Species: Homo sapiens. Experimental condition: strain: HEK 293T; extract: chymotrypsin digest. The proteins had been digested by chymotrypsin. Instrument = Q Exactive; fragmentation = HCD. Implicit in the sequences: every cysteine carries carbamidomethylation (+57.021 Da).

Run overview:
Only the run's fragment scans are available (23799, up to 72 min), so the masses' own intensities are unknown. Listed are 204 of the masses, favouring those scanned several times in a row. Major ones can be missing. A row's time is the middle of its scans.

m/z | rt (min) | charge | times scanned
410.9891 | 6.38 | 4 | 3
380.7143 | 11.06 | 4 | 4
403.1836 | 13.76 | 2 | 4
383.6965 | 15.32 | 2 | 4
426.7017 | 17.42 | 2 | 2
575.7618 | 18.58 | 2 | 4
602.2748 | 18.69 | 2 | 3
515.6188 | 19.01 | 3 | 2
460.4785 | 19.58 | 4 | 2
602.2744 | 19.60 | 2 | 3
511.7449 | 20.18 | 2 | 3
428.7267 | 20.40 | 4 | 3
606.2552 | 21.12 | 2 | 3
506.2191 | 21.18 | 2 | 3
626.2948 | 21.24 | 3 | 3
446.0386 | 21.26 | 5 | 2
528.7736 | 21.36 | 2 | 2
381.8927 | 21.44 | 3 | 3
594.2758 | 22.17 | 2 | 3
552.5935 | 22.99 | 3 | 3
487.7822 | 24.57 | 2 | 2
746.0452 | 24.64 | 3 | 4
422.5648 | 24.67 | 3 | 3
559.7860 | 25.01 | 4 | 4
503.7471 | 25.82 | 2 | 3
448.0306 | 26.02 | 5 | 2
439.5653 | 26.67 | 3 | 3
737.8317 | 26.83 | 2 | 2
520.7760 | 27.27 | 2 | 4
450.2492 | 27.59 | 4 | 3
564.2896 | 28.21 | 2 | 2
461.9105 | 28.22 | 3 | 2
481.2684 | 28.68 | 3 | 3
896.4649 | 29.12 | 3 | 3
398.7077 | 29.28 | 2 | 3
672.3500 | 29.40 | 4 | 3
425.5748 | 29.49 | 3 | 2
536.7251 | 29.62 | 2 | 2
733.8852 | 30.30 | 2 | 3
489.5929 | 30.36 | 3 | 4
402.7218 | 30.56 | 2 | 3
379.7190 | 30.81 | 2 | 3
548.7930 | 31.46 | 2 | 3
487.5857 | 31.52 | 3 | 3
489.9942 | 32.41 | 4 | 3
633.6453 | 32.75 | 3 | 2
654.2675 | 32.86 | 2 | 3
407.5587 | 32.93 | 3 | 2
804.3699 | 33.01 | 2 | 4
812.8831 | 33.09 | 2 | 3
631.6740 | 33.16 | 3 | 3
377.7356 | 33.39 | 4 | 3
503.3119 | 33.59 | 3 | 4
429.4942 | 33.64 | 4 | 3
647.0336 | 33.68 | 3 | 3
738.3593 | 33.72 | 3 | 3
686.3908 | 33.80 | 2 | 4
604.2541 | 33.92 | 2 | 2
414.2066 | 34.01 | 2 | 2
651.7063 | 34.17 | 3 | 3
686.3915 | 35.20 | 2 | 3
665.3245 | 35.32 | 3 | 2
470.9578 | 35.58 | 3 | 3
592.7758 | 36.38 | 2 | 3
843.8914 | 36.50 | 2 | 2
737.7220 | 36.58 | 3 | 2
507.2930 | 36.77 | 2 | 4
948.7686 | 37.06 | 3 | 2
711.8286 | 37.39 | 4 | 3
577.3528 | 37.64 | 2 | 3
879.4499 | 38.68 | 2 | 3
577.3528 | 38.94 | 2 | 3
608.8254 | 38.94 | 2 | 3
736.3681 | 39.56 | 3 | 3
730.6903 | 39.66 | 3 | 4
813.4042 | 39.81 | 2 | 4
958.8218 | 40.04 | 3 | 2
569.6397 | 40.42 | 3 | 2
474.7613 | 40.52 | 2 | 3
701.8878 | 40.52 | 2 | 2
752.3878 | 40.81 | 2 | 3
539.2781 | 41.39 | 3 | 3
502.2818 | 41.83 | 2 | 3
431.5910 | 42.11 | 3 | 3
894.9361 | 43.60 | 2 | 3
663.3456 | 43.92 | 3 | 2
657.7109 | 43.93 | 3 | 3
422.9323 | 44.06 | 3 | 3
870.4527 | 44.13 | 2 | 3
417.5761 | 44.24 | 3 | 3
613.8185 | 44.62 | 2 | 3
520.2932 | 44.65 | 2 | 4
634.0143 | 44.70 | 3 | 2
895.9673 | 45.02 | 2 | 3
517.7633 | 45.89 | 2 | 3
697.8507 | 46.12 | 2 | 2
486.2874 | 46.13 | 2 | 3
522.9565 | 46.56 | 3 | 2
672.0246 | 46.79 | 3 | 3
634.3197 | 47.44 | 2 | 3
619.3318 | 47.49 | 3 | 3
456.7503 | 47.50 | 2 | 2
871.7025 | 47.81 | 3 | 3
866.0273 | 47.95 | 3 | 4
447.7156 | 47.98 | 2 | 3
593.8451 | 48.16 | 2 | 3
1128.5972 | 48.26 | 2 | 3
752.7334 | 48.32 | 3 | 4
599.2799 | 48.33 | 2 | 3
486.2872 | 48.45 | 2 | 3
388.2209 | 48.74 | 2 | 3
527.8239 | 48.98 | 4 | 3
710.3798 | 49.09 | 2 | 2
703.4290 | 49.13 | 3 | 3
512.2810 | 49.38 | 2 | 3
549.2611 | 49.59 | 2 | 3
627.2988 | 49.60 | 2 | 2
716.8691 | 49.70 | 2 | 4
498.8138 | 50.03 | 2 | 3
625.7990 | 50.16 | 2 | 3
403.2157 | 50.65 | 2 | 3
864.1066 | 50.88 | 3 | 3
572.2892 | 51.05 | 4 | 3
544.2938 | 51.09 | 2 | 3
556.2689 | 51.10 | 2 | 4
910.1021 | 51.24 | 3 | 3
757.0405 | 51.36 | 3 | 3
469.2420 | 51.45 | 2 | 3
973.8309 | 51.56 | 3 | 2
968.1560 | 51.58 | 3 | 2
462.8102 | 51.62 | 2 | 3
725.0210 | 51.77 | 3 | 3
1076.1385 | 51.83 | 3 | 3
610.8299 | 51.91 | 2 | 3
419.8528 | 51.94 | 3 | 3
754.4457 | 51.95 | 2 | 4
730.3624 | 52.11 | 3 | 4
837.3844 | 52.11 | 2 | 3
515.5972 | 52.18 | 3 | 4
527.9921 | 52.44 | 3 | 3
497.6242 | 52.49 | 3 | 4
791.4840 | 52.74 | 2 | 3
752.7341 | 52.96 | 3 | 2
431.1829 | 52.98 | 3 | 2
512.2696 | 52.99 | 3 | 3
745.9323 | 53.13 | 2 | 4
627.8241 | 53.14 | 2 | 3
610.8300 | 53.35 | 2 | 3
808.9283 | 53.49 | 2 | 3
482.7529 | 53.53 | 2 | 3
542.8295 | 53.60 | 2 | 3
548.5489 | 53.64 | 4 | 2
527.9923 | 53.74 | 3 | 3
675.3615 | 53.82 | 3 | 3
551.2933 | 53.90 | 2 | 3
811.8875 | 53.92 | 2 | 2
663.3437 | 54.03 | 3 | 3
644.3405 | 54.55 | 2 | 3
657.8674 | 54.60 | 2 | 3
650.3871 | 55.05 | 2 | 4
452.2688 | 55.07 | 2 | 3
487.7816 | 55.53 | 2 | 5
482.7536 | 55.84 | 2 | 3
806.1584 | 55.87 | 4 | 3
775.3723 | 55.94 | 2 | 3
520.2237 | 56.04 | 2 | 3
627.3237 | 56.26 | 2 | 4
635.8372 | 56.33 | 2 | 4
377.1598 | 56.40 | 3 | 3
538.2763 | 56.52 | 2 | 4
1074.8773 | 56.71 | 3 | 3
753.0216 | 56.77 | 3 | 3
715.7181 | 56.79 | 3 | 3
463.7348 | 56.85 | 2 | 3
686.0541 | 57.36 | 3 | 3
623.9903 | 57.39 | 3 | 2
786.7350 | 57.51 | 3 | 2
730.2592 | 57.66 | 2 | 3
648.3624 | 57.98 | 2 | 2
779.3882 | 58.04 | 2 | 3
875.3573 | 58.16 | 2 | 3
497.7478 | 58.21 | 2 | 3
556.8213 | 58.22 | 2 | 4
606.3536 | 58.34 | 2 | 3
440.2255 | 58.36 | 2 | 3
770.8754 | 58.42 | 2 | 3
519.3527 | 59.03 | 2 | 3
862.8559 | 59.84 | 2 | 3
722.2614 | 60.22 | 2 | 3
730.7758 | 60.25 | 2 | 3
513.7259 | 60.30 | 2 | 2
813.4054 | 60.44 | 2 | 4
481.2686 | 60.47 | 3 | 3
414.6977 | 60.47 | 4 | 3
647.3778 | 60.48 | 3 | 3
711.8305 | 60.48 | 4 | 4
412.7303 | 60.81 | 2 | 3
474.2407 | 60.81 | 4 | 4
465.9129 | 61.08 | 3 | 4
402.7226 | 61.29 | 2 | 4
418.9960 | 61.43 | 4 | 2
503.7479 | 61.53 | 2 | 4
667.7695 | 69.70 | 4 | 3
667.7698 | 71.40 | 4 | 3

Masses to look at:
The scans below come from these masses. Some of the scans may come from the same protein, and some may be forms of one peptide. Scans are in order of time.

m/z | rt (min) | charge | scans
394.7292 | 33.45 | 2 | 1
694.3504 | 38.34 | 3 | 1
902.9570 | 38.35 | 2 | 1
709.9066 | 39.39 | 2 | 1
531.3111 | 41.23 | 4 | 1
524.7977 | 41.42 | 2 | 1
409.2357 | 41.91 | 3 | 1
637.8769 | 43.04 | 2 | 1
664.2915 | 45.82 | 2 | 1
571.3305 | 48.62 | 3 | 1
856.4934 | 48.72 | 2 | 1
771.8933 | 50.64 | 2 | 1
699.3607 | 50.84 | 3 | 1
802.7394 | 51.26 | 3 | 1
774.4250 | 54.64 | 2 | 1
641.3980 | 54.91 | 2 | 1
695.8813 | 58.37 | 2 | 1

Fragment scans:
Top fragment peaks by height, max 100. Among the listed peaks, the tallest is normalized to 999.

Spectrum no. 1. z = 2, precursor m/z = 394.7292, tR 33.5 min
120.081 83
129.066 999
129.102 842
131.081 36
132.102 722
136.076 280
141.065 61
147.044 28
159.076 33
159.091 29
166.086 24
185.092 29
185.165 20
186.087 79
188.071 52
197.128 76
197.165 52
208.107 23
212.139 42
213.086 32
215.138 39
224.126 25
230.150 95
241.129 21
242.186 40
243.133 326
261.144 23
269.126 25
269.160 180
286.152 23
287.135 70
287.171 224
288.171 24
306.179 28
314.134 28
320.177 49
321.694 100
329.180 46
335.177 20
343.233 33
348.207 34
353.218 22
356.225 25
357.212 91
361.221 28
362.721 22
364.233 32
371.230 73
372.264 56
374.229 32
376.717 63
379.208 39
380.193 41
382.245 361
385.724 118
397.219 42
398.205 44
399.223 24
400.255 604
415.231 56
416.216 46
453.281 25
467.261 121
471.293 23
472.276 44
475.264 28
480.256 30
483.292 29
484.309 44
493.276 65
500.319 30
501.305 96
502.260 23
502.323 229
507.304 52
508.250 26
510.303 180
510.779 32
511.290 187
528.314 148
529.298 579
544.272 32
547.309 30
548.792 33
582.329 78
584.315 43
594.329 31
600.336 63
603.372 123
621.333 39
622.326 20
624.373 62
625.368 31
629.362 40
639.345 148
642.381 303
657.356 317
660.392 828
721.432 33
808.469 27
Explained peaks:
b2	129.066
GT-CO internal	131.081
y1	132.102
GT-H2O internal	141.065
GT internal	159.076
b3	186.087
TK-H2O internal	212.139
TK internal	230.150
KL internal	242.186
y2-H2O	243.133
y2	261.144
b4-H2O	269.126
GTK-H2O internal	269.160
b4	287.135
GTK internal	287.171
b7-H2O^2	320.177
y6-H2O^2	321.694
b7^2	329.180
TKL internal	343.233
KLE-H2O internal	353.218
y7-H2O^2	357.212
KLE internal	371.230
y3	374.229
parent-H2O^2	385.724
b5-H2O	397.219
b5-NH3	398.205
GTKL internal	400.255
b5	415.231
TKLE internal	472.276
y4-H2O	484.309
a6	500.319
y4	502.323
b6-H2O	510.303
b6-NH3	511.290
b6	528.314
y5	603.372
a7	629.362
b7-H2O	639.345
y6-H2O	642.381
b7	657.356
y6	660.392
Best hit: GAGTKLEL
Confidence: firm
Not ruled out: none found

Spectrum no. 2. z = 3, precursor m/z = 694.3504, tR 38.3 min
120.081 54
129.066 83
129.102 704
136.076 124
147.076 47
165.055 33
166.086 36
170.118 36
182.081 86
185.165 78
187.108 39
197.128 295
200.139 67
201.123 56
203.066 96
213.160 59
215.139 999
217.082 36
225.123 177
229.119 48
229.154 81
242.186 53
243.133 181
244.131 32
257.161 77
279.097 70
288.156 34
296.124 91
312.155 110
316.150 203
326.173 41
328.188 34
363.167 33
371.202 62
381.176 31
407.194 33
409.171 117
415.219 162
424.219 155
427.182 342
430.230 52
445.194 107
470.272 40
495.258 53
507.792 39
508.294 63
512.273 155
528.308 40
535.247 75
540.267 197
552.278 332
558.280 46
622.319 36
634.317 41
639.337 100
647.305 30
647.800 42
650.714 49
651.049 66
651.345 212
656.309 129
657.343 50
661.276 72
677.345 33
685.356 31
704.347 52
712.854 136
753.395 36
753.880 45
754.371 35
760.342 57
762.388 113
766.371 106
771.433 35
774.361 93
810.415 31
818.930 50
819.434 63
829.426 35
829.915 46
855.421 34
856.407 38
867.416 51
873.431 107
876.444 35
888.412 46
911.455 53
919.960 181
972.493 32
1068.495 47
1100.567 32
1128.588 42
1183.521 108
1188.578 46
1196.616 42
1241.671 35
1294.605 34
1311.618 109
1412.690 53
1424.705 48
Explained peaks:
GA internal	129.066
Imm-Y	136.076
y1	182.081
IV-CO internal	185.165
AK internal	200.139
IS internal	201.123
SD internal	203.066
IV internal	213.160
a2	215.139
TD internal	217.082
b2-H2O	225.123
DI internal	229.119
IK internal	242.186
b2	243.133
KD internal	244.131
GAK internal	257.161
y2-NH3	279.097
y2	296.124
b3-H2O	312.155
ISD internal	316.150
y6^2	326.173
DIV internal	328.188
GAKN internal	371.202
y3-NH3	407.194
SDIV internal	415.219
y3	424.219
b4-H2O	427.182
b4	445.194
y4	495.258
y5-NH3	535.247
b5-H2O	540.267
y5	552.278
b5	558.280
y6-NH3	634.317
b6-H2O	639.337
y12-H2O^2	647.305
y12-NH3^2	647.800
y6	651.345
y12^2	656.309
b6	657.343
y13-NH3^2	704.347
y13^2	712.854
y14-NH3^2	753.880
y14^2	762.388
y7	766.371
y15-NH3^2	810.415
y15^2	818.930
y15^2 iso1	819.434
b16^2	829.426
y8	867.416
y16^2	876.444
y17-NH3^2	911.455
y17^2	919.960
y10	1068.495
y11	1183.521
b11-H2O	1196.616
y12	1311.618
b13-H2O	1412.690
y13	1424.705
Best hit: EISDIVIKDSNTDVGAKNY
Confidence: firm
Not ruled out: none found
Protein: Phenylalanine--tRNA ligase beta subunit (FARSB, Q9NSD9)

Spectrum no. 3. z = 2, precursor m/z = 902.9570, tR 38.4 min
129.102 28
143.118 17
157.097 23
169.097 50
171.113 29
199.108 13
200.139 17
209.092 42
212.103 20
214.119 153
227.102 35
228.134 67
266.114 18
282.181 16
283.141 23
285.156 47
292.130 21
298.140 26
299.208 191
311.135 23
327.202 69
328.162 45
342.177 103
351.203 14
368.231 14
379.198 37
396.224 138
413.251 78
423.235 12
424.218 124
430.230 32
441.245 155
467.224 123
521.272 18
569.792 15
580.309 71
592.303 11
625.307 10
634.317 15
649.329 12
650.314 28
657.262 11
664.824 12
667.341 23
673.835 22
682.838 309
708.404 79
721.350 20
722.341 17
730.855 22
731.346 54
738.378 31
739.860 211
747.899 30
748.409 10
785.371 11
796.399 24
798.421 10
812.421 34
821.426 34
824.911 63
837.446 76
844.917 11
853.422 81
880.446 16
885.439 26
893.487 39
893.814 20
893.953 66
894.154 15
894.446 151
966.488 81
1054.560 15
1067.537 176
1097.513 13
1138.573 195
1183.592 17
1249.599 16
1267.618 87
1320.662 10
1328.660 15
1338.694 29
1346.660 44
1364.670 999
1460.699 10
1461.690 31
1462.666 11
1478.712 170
Explained peaks:
a2	129.102
GL-CO internal	143.118
b2	157.097
GL internal	171.113
PE-CO internal	199.108
LN-CO internal	200.139
PE-H2O internal	209.092
NP internal	212.103
b3	214.119
PE internal	227.102
LN internal	228.134
GLN internal	285.156
PEA internal	298.140
a4	299.208
b4	327.202
GGLN internal	342.177
a5	413.251
b5-H2O	423.235
b5-NH3	424.218
b5	441.245
y3	467.224
b6-NH3	521.272
y9^2	569.792
y4	580.309
y10-H2O^2	625.307
y10^2	634.317
b7-H2O	649.329
b7-NH3	650.314
b7	667.341
y11-H2O^2	673.835
y11^2	682.838
y5	708.404
b8-NH3	721.350
y12-H2O^2	730.855
y12-NH3^2	731.346
b8	738.378
y12^2	739.860
b14^2	747.899
y13^2	796.399
b15^2	812.421
y14^2	824.911
y6	837.446
y15-NH3^2	844.917
y15^2	853.422
parent-H2O^2	893.953
parent-NH3^2	894.446
y7	966.488
y8	1067.537
b11	1097.513
y9	1138.573
y10-H2O	1249.599
y10	1267.618
b13	1338.694
y11-H2O	1346.660
y11	1364.670
y12-H2O	1460.699
y12-NH3	1461.690
y12	1478.712
Best hit: VGGLNPEATEEKIREY
Confidence: firm
Not ruled out: none found
Protein: Isoform 2 of Heterogeneous nuclear ribonucleoprotein A/B (HNRNPAB, Q99729-2) (or a close relative)

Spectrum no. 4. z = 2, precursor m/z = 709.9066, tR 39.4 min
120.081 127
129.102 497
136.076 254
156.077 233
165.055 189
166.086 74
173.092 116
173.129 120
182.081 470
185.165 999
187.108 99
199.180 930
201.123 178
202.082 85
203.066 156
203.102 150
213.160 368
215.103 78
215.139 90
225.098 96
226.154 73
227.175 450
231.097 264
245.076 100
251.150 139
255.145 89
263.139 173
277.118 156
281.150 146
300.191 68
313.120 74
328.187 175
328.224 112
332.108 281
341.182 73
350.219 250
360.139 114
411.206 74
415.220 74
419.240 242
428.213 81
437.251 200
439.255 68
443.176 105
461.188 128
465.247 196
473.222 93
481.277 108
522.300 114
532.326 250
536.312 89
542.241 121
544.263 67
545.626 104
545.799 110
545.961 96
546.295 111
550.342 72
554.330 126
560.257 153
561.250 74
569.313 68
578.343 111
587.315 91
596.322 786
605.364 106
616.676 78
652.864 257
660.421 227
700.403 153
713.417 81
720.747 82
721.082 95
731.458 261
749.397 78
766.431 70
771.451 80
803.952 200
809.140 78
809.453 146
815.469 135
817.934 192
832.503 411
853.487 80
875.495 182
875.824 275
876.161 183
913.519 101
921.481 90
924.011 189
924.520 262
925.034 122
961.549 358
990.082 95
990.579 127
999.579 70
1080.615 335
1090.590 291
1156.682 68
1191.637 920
Explained peaks:
Imm-F	120.081
y1	166.086
a2	199.180
b2	227.175
y2	263.139
b3	328.224
TEE internal	360.139
y3	419.240
b4-H2O	439.255
TEET internal	461.188
ITEE internal	473.222
y8^2	481.277
y4	532.326
y9^2	545.799
y9^2 iso1	546.295
b10^2	578.343
y10-H2O^2	587.315
y10^2	596.322
y11^2	652.864
y5	660.421
parent-H2O^2	700.403
y6	731.458
y7	832.503
y8	961.549
b9	999.579
y9	1090.590
y10	1191.637
Best hit: IITEETAKIRPF at M+1
Confidence: firm
Not ruled out: none found
Protein: Phenylalanine--tRNA ligase beta subunit (FARSB, Q9NSD9)

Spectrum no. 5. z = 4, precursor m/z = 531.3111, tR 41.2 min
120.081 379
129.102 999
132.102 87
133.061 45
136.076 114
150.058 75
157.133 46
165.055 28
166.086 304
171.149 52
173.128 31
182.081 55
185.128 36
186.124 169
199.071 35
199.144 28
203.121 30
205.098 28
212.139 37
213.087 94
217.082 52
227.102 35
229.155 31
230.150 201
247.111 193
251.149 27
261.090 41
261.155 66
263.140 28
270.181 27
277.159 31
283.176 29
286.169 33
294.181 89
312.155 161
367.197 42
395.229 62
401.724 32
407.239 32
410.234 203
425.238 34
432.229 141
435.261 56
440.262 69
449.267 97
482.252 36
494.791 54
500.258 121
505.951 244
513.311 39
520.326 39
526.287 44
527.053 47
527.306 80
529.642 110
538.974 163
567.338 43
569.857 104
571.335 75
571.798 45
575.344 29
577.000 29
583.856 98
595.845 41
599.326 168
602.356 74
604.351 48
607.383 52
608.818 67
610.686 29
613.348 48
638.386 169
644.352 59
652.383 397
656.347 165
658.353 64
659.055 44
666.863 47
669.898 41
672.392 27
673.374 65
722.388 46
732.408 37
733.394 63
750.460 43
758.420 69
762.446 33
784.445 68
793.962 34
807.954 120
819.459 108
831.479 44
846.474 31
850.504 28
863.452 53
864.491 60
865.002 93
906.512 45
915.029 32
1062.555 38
Explained peaks:
Imm-F	120.081
y1	166.086
GK internal	186.124
TK-H2O internal	212.139
PD internal	213.087
TK internal	230.150
LH internal	251.149
LGV internal	270.181
y2-NH3	277.159
y2	294.181
PDV internal	312.155
y3	395.229
y7-NH3^2	401.724
GVLH internal	407.239
y7^2	410.234
PDVI internal	425.238
b13^3	435.261
b9-H2O^2	440.262
b9^2	449.267
b5-H2O	482.252
b5	500.258
b15^3	505.951
PDVIT internal	526.287
parent-NH3^4	527.053
b11^2	527.306
b16^3	538.974
a6	571.335
b12-NH3^2	575.344
b12^2	583.856
b6	599.326
y11-H2O^2	604.351
y5	607.383
y11^2	613.348
b13^2	652.383
b7	656.347
y12^2	669.898
b15^2	758.420
y14^2	762.446
b8	784.445
b16^2	807.954
y7	819.459
b17^2	864.491
b18-NH3^2	906.512
b18^2	915.029
Best hit: ARGQSVGKLGVLHPDVITKF
Confidence: firm
Not ruled out: none found
Protein: Phenylalanine--tRNA ligase beta subunit (FARSB, Q9NSD9)

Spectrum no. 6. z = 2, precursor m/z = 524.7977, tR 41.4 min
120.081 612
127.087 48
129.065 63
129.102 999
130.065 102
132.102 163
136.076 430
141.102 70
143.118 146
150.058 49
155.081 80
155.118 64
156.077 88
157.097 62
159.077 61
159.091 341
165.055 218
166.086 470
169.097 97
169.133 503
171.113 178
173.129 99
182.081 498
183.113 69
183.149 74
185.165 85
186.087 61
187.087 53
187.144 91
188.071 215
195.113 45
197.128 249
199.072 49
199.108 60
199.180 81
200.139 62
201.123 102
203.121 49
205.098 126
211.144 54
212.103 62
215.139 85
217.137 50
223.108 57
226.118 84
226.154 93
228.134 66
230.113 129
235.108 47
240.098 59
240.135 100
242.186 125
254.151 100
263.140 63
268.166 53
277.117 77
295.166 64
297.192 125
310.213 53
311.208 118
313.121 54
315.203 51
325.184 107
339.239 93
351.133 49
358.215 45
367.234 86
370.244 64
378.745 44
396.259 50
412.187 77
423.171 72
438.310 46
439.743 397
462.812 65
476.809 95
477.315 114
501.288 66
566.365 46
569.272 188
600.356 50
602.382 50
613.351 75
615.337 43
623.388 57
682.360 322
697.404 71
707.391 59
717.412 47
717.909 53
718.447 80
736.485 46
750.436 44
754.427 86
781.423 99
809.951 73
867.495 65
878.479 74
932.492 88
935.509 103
Explained peaks:
Imm-Y	136.076
a2	143.118
b2	171.113
y1	182.081
GPV internal	254.151
b3	268.166
PVL internal	310.213
y2	313.121
a4	339.239
b4	367.234
LKQ internal	370.244
y3-H2O	423.171
PVLK internal	438.310
y7^2	439.743
LKQM internal	501.288
PVLKQ internal	566.365
y4	569.272
y5	682.360
PVLKQM internal	697.404
y6	781.423
y7	878.479
y8	935.509
Best hit: LGPVLKQMY
Confidence: firm
Not ruled out: none found
Protein: Nucleolar complex protein 2 homolog (NOC2L, Q9Y3T9)

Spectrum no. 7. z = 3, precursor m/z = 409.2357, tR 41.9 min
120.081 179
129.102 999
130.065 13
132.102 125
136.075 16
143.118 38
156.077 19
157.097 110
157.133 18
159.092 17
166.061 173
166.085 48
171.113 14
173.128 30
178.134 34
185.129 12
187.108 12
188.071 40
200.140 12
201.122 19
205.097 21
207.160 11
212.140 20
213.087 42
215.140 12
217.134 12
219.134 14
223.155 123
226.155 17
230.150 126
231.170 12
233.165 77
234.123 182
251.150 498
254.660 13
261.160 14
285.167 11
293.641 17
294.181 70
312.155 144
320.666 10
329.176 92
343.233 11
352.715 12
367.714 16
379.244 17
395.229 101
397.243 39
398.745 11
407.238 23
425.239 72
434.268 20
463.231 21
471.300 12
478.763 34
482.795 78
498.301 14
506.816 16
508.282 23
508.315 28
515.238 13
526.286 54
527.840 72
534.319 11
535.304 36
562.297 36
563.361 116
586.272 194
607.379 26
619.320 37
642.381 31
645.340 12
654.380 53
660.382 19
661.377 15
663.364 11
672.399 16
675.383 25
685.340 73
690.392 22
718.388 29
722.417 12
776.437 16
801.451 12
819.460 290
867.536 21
Against scan 5, this peptide measures about 896.53 Da lighter. The peaks in common include scan 5's y1, y2, y3, y5 and y7.
Explained peaks:
Imm-F	120.081
a2	129.102
b2	157.097
y1	166.085
y4^2	254.660
y2	294.181
PDV internal	312.155
ITK internal	343.233
a4	379.244
y3	395.229
b4	407.238
PDVI internal	425.239
LHPD internal	463.231
y8^2	478.763
y4	508.315
PDVIT internal	526.286
y9^2	535.304
y5	607.379
b6	619.320
PDVITK internal	654.380
a7	690.392
b7	718.388
y7-H2O	801.451
y7	819.460
Best hit: GVLHPDVITKF
Confidence: firm
Not ruled out: none found
Protein: Phenylalanine--tRNA ligase beta subunit (FARSB, Q9NSD9)

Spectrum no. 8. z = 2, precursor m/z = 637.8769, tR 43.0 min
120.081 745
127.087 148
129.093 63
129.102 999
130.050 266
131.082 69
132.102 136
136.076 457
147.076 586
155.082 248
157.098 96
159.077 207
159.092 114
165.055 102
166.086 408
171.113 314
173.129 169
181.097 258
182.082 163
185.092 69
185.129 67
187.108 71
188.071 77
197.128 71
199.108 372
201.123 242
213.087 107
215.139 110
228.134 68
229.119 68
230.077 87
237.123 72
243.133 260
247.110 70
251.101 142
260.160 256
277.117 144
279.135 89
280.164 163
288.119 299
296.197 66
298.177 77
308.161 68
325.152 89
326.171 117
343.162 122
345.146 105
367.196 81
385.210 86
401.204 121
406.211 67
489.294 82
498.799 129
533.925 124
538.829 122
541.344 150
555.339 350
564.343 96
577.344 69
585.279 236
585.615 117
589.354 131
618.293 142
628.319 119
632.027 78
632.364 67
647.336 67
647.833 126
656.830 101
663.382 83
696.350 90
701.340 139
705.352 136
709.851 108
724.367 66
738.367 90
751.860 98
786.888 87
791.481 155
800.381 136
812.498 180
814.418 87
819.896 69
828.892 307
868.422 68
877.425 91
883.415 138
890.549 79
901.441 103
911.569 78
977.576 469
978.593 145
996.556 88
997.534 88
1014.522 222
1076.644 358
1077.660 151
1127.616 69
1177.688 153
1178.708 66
Explained peaks:
Imm-F	120.081
y1	166.086
a2	171.113
b2-H2O	181.097
b2	199.108
b3-H2O	280.164
b3	298.177
b4-H2O	367.196
b4	385.210
y8^2	489.294
b9^2	498.799
y9^2	538.829
b10^2	555.339
y10^2	589.354
y5	663.382
y6	791.481
y7	890.549
y8	977.576
y9	1076.644
y10	1177.688
Best hit: PTVSVKRDLLF
Confidence: firm
Not ruled out: none found
Protein: Phenylalanine--tRNA ligase beta subunit (FARSB, Q9NSD9)

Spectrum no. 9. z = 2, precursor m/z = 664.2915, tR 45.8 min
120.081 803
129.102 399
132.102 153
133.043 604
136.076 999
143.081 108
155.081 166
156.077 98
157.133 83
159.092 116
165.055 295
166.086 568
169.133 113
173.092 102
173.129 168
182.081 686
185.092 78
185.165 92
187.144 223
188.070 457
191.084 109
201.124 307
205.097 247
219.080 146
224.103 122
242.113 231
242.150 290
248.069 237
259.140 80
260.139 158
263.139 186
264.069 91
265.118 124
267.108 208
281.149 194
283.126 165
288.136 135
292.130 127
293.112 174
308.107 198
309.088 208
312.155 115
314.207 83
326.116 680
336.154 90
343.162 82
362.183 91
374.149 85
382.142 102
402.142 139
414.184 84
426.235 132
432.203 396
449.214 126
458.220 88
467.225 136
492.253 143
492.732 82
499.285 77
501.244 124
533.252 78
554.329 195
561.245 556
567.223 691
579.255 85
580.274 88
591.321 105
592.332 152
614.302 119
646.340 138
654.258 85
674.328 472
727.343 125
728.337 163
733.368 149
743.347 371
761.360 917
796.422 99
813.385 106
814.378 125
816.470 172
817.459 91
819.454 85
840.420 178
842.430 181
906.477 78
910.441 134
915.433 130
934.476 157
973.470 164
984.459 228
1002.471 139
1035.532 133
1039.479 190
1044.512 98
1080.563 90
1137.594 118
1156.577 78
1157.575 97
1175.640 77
Explained peaks:
Imm-F	120.081
Imm-C(cam)	133.043
y1	166.086
SPG-H2O internal	224.103
SPG internal	242.113
y2-H2O	308.107
y2	326.116
PGSC internal	402.142
b3	432.203
b8-H2O^2	449.214
b8^2	458.220
HELS internal	467.225
b9-H2O^2	492.732
a4	533.252
b4	561.245
y5	567.223
y6	654.258
b5	674.328
a6	733.368
b6-H2O	743.347
b6	761.360
b8	915.433
b9-H2O	984.459
b9	1002.471
Best hit: FFHELSPGSCF
Confidence: firm
Not ruled out: none found
Protein: Threonine--tRNA ligase, mitochondrial (TARS2, Q9BW92) (or a close relative)

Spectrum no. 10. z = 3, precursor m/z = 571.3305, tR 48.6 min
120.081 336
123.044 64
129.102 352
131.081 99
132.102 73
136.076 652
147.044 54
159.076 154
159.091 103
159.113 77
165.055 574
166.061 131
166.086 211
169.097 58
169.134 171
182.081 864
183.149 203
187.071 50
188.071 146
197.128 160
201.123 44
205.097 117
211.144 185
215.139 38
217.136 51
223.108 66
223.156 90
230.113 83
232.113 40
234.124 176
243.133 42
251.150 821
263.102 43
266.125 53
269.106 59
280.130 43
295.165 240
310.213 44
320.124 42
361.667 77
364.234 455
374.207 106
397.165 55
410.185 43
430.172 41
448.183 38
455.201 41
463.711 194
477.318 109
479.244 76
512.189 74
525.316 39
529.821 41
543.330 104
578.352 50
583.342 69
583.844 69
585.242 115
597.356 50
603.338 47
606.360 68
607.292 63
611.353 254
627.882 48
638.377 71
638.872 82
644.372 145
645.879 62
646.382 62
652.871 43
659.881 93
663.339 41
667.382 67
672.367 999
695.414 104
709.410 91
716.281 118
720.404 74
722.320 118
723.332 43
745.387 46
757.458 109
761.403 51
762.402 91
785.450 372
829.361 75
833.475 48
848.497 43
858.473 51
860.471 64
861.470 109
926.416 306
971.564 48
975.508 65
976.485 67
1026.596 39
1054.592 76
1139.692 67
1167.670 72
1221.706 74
Explained peaks:
Imm-Y	136.076
y1	182.081
a2	223.156
b2	251.150
y2	295.165
PVI internal	310.213
b3	364.234
PLY internal	374.207
b4	477.318
b9^2	529.821
b5	606.360
b10^2	611.353
b11^2	659.881
b12^2	709.410
b6	720.404
b7	848.497
b10	1221.706
Best hit: LHIIENKPLYPVIY
Confidence: firm
Not ruled out: none found
Protein: Phenylalanine--tRNA ligase beta subunit (FARSB, Q9NSD9)

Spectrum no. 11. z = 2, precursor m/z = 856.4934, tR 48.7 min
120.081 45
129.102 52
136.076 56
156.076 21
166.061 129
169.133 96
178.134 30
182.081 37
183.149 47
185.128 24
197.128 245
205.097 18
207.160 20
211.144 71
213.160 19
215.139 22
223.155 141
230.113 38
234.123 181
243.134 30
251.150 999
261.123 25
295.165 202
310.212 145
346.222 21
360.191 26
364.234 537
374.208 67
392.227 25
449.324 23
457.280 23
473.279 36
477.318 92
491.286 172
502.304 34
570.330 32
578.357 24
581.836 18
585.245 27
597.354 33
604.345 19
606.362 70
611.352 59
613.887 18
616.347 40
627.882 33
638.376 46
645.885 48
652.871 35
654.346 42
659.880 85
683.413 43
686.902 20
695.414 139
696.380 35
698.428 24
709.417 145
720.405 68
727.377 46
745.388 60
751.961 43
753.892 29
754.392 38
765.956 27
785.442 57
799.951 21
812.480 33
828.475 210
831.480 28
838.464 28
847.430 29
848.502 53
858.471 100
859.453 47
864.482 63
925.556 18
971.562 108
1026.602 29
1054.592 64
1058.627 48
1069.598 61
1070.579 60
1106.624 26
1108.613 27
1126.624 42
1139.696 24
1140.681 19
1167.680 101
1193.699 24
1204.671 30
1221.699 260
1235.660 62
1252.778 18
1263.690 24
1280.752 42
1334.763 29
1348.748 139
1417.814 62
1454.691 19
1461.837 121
Same neutral mass as scan 10, at another charge and at about the same time. Shared peaks include scan 10's b6, b7, b10, b10^2, b11^2, b12^2, y1 and y2.
Explained peaks:
Imm-Y	136.076
PV-CO internal	169.133
y1	182.081
PL-CO internal	183.149
PV internal	197.128
PL internal	211.144
VI internal	213.160
IE-CO internal	215.139
a2	223.155
IE internal	243.134
b2	251.150
YP internal	261.123
y2	295.165
PVI internal	310.212
b3-H2O	346.222
YPV internal	360.191
b3	364.234
PLY internal	374.208
a4	449.324
b8^2	473.279
b4	477.318
y4	491.286
KPLY internal	502.304
PLYPV internal	570.330
b5	606.362
b10^2	611.352
y5	654.346
b11^2	659.880
PLYPVI internal	683.413
b12^2	709.417
b6	720.405
b13^2	765.956
y13^2	799.951
b7-NH3	831.480
b7	848.502
y7	864.482
b9	1058.627
y9	1106.624
a10	1193.699
b10-NH3	1204.671
b10	1221.699
y10	1235.660
y11	1348.748
b12	1417.814
y12	1461.837
Best hit: LHIIENKPLYPVIY
Confidence: firm
Not ruled out: none found
Protein: Phenylalanine--tRNA ligase beta subunit (FARSB, Q9NSD9)

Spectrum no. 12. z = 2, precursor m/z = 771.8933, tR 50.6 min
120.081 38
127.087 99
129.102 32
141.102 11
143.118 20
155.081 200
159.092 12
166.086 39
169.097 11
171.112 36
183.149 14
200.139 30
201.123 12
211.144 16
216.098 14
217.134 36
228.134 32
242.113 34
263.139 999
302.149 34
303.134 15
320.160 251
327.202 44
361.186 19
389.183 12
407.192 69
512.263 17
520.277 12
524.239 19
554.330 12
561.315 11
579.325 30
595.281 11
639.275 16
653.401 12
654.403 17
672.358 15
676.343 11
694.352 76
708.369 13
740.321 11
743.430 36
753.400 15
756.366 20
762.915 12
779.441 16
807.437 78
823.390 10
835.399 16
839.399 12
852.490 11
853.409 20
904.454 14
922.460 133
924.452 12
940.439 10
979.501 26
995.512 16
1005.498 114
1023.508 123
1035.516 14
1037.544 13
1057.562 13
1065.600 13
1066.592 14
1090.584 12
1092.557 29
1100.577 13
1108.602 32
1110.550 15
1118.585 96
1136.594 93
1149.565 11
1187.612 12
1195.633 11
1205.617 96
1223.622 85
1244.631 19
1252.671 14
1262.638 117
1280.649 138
Explained peaks:
Imm-F	120.081
GP-CO internal	127.087
a2	143.118
GP internal	155.081
y1	166.086
b2	171.112
LS internal	201.123
SGP internal	242.113
y2	263.139
y3-H2O	302.149
y3	320.160
y4-H2O	389.183
y4	407.192
b10^2	512.263
y5	520.277
b6-H2O	561.315
b6	579.325
b7-H2O	676.343
b7	694.352
a8	779.441
b8	807.437
b9-H2O	904.454
b9	922.460
a10	995.512
b10-H2O	1005.498
b10	1023.508
a11	1108.602
b11-H2O	1118.585
b11	1136.594
a12	1195.633
b12-H2O	1205.617
b12	1223.622
b13-H2O	1262.638
b13	1280.649
Best hit: VAIGTHDLDTLSGPF
Confidence: firm
Not ruled out: none found
Protein: Phenylalanine--tRNA ligase beta subunit (FARSB, Q9NSD9)

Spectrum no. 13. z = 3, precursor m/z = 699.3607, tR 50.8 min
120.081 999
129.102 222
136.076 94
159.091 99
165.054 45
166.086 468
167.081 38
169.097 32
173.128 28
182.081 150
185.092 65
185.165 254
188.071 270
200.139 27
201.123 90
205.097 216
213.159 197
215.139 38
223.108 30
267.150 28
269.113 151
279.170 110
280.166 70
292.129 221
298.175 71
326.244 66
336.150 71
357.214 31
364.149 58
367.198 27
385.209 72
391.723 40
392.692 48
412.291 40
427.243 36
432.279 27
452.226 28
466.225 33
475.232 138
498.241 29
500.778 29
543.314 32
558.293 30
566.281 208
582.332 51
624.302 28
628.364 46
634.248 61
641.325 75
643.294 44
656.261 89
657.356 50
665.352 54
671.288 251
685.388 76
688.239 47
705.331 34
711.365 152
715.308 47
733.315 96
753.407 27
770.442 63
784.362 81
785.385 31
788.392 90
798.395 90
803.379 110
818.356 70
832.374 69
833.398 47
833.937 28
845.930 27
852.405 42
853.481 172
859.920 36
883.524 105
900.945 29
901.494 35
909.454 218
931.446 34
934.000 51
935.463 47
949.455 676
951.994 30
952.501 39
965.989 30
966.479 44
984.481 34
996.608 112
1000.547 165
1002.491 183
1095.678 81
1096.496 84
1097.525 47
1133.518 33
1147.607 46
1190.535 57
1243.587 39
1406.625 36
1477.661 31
Explained peaks:
Imm-F	120.081
y1	166.086
PA internal	169.097
a2	185.165
KA internal	200.139
b2	213.159
y2	279.170
b8^2	391.723
b4	412.291
b9^2	427.243
y8-H2O^2	466.225
y8^2	475.232
b10^2	500.778
b6	628.364
PGRCAE internal	671.288
b7	685.388
y7	852.405
b9	853.481
b17-NH3^2	900.945
b17^2	909.454
y8-H2O	931.446
y8	949.455
b18^2	965.989
b10	1000.547
b11	1147.607
y10	1243.587
Best hit: VIKASEGPAFFPGRCAEIF
Confidence: firm
Not ruled out: none found
Protein: Phenylalanine--tRNA ligase beta subunit (FARSB, Q9NSD9)

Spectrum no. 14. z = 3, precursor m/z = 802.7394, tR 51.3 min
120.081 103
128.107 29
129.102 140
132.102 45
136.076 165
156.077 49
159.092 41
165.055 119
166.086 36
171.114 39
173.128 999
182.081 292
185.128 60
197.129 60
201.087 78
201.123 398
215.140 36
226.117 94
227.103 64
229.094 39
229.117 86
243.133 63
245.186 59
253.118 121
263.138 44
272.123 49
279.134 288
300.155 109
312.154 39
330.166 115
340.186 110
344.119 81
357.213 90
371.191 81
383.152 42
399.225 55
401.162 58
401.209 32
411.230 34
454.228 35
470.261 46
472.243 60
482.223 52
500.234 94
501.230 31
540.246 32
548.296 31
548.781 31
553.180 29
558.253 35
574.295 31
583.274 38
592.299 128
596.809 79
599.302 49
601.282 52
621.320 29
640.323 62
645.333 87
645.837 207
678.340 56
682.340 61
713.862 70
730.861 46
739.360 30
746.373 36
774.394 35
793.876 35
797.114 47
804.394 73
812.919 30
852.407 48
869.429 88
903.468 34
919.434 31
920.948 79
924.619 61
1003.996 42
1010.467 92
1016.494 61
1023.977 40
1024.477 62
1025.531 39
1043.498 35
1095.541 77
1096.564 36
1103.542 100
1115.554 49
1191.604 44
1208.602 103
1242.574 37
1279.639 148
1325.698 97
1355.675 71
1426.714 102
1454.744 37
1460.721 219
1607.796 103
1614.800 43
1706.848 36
Explained peaks:
Imm-F	120.081
Imm-Y	136.076
a2	173.128
y1	182.081
LA internal	185.128
EA internal	201.087
b2	201.123
EL-CO internal	215.140
PE internal	227.103
VE internal	229.117
EL internal	243.133
y2	253.118
EAA internal	272.123
VEA internal	300.155
b3-H2O	312.154
b3	330.166
PEL internal	340.186
VEAA internal	371.191
AEVV internal	399.225
b4	401.209
b5-H2O	454.228
b5	472.243
y5-H2O	574.295
b6-H2O	583.274
y5	592.299
y10^2	596.809
b6	601.282
y12^2	682.340
y13^2	730.861
y6	739.360
y14^2	804.394
y16^2	903.468
b10-H2O	1025.531
y20^2	1103.542
y13	1460.721
y14	1607.796
y15	1706.848
Best hit: TVEAAEVVFPNGKSHTFPELAY
Confidence: firm
Not ruled out: none found
Protein: Phenylalanine--tRNA ligase beta subunit (FARSB, Q9NSD9)

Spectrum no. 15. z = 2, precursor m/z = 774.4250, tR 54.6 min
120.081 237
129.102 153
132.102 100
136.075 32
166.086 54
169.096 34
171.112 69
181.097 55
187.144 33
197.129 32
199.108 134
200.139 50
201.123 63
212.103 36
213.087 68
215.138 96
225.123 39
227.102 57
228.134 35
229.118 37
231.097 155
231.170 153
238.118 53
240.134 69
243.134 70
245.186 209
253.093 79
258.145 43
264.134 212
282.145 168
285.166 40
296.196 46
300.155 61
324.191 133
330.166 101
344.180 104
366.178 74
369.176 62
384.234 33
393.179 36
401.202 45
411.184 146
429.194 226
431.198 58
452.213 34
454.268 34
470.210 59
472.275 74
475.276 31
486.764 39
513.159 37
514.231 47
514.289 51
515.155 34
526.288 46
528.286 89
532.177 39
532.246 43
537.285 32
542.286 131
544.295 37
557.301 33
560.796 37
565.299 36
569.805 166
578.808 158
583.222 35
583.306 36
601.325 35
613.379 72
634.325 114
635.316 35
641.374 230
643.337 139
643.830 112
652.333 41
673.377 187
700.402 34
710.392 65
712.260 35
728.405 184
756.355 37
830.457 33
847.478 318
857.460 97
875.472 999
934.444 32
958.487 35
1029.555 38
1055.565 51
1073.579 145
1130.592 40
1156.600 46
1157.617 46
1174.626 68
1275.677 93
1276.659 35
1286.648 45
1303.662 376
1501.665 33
Explained peaks:
Imm-F	120.081
y1	132.102
GI internal	171.112
PT-H2O internal	181.097
PT internal	199.108
IS internal	201.123
TE-H2O internal	213.087
EL-CO internal	215.138
EL-H2O internal	225.123
TE internal	231.097
SGI-H2O internal	240.134
EL internal	243.134
y2	245.186
SGI internal	258.145
PTT-H2O internal	282.145
b2	285.166
PTT internal	300.155
TEL internal	344.180
b3	384.234
y4	475.276
b9^2	486.764
b5	528.286
b10^2	537.285
PTTEL internal	542.286
b11-H2O^2	578.808
a6	613.379
b6	641.374
b12-H2O^2	643.337
b12-NH3^2	643.830
b12^2	652.333
y6	673.377
y13^2	710.392
b7	728.405
a8	847.478
b8-H2O	857.460
b8	875.472
b10-H2O	1055.565
b10	1073.579
b11-H2O	1156.600
b11	1174.626
b12-NH3	1286.648
b12	1303.662
Best hit: QRVSGISFPTTELL
Confidence: firm
Not ruled out: none found
Protein: Threonine--tRNA ligase, mitochondrial (TARS2, Q9BW92)

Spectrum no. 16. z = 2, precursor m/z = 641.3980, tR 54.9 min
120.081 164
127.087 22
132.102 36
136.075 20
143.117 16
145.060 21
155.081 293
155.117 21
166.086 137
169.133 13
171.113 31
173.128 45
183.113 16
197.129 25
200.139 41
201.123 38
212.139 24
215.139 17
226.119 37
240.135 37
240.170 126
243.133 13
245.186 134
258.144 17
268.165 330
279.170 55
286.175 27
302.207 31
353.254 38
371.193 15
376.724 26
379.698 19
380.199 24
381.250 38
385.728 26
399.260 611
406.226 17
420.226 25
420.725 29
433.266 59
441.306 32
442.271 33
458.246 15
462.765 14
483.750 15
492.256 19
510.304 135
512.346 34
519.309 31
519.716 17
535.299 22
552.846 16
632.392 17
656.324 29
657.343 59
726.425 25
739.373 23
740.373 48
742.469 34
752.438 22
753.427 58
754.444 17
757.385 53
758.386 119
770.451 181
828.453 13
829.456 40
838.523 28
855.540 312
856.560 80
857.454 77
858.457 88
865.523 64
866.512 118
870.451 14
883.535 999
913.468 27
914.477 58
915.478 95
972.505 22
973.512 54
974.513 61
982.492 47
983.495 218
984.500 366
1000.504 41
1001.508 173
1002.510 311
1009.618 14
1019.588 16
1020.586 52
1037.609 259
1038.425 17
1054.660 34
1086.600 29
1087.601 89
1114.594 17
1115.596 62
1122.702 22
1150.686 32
Explained peaks:
y1	132.102
a2	200.139
y2	245.186
LPG internal	268.165
y3	302.207
b7-H2O^2	376.724
y4-H2O	381.250
b7^2	385.728
y4	399.260
b8-H2O^2	433.266
b8^2	442.271
b10-H2O^2	510.304
y5	512.346
b10^2	519.309
parent-H2O^2	632.392
b7-H2O	752.438
b7-NH3	753.427
b7	770.451
a8	855.540
b8-H2O	865.523
b8-NH3	866.512
b8	883.535
a10	1009.618
b10-NH3	1020.586
b10	1037.609
y10	1054.660
a11	1122.702
b11	1150.686
Best hit: QVARTTLLPGLL
Confidence: firm
Not ruled out: none found
Protein: Phenylalanine--tRNA ligase beta subunit (FARSB, Q9NSD9)

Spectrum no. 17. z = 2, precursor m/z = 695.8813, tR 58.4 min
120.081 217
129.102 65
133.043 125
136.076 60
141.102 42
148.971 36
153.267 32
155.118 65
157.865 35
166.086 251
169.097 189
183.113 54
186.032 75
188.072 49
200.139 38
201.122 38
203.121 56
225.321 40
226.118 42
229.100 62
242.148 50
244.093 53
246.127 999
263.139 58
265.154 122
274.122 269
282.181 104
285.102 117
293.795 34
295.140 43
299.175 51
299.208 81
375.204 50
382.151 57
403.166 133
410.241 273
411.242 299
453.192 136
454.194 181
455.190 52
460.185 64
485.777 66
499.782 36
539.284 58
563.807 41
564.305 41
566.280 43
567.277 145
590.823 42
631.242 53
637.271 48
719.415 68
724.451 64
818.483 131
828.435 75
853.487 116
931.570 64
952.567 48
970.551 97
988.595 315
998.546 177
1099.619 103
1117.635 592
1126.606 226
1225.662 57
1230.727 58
Explained peaks:
Imm-F	120.081
a1	133.043
y1	166.086
LQ internal	242.148
a2	246.127
y2	265.154
b2	274.122
y3-H2O	375.204
b3	403.166
b4	460.185
b9^2	499.782
b10^2	563.807
b10^2 iso1	564.305
y6	719.415
y7	818.483
b7	828.435
y8	931.570
a9	970.551
y9	988.595
b9	998.546
y10-H2O	1099.619
y10	1117.635
b10	1126.606
b11	1225.662
y11	1230.727
Best hit: CLEGLVRGLQVF
Confidence: firm
Not ruled out: none found
Protein: Phenylalanine--tRNA ligase beta subunit (FARSB, Q9NSD9)

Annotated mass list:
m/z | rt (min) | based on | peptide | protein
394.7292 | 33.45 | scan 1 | GAGTKLEL | -
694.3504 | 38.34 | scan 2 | EISDIVIKDSNTDVGAKNY | FARSB
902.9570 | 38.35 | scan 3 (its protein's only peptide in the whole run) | VGGLNPEATEEKIREY | HNRNPAB (or a close relative) (rests on one peptide)
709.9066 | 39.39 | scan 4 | IITEETAKIRPF at M+1 | FARSB
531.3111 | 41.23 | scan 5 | ARGQSVGKLGVLHPDVITKF | FARSB
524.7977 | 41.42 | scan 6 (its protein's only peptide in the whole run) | LGPVLKQMY | NOC2L (rests on one peptide)
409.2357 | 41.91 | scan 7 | GVLHPDVITKF | FARSB
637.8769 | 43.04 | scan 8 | PTVSVKRDLLF | FARSB
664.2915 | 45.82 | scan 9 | FFHELSPGSCF | TARS2 (or a close relative)
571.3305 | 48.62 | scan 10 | LHIIENKPLYPVIY | FARSB
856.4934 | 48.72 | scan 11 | LHIIENKPLYPVIY | FARSB
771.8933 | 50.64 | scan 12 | VAIGTHDLDTLSGPF | FARSB
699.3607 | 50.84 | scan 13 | VIKASEGPAFFPGRCAEIF | FARSB
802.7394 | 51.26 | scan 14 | TVEAAEVVFPNGKSHTFPELAY | FARSB
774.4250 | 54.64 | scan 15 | QRVSGISFPTTELL | TARS2
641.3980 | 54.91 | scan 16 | QVARTTLLPGLL | FARSB
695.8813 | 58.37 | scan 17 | CLEGLVRGLQVF | FARSB

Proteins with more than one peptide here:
- Scans 2, 4, 5, 7, 8, 10, 11, 12, 13, 14, 16 and 17: 11 peptides of Phenylalanine--tRNA ligase beta subunit (FARSB, Q9NSD9). These scans cover residues 2-12, 76-87, 109-120, 157-171, 211-224, 283-304, 448-459, 476-494 and 534-572 of its 589 residues.
- Scans 9 and 15: 2 peptides of Threonine--tRNA ligase, mitochondrial (TARS2, Q9BW92). These scans cover residues 274-287 and 313-323 of its 718 residues. 1 of the peptides could also come from a close relative.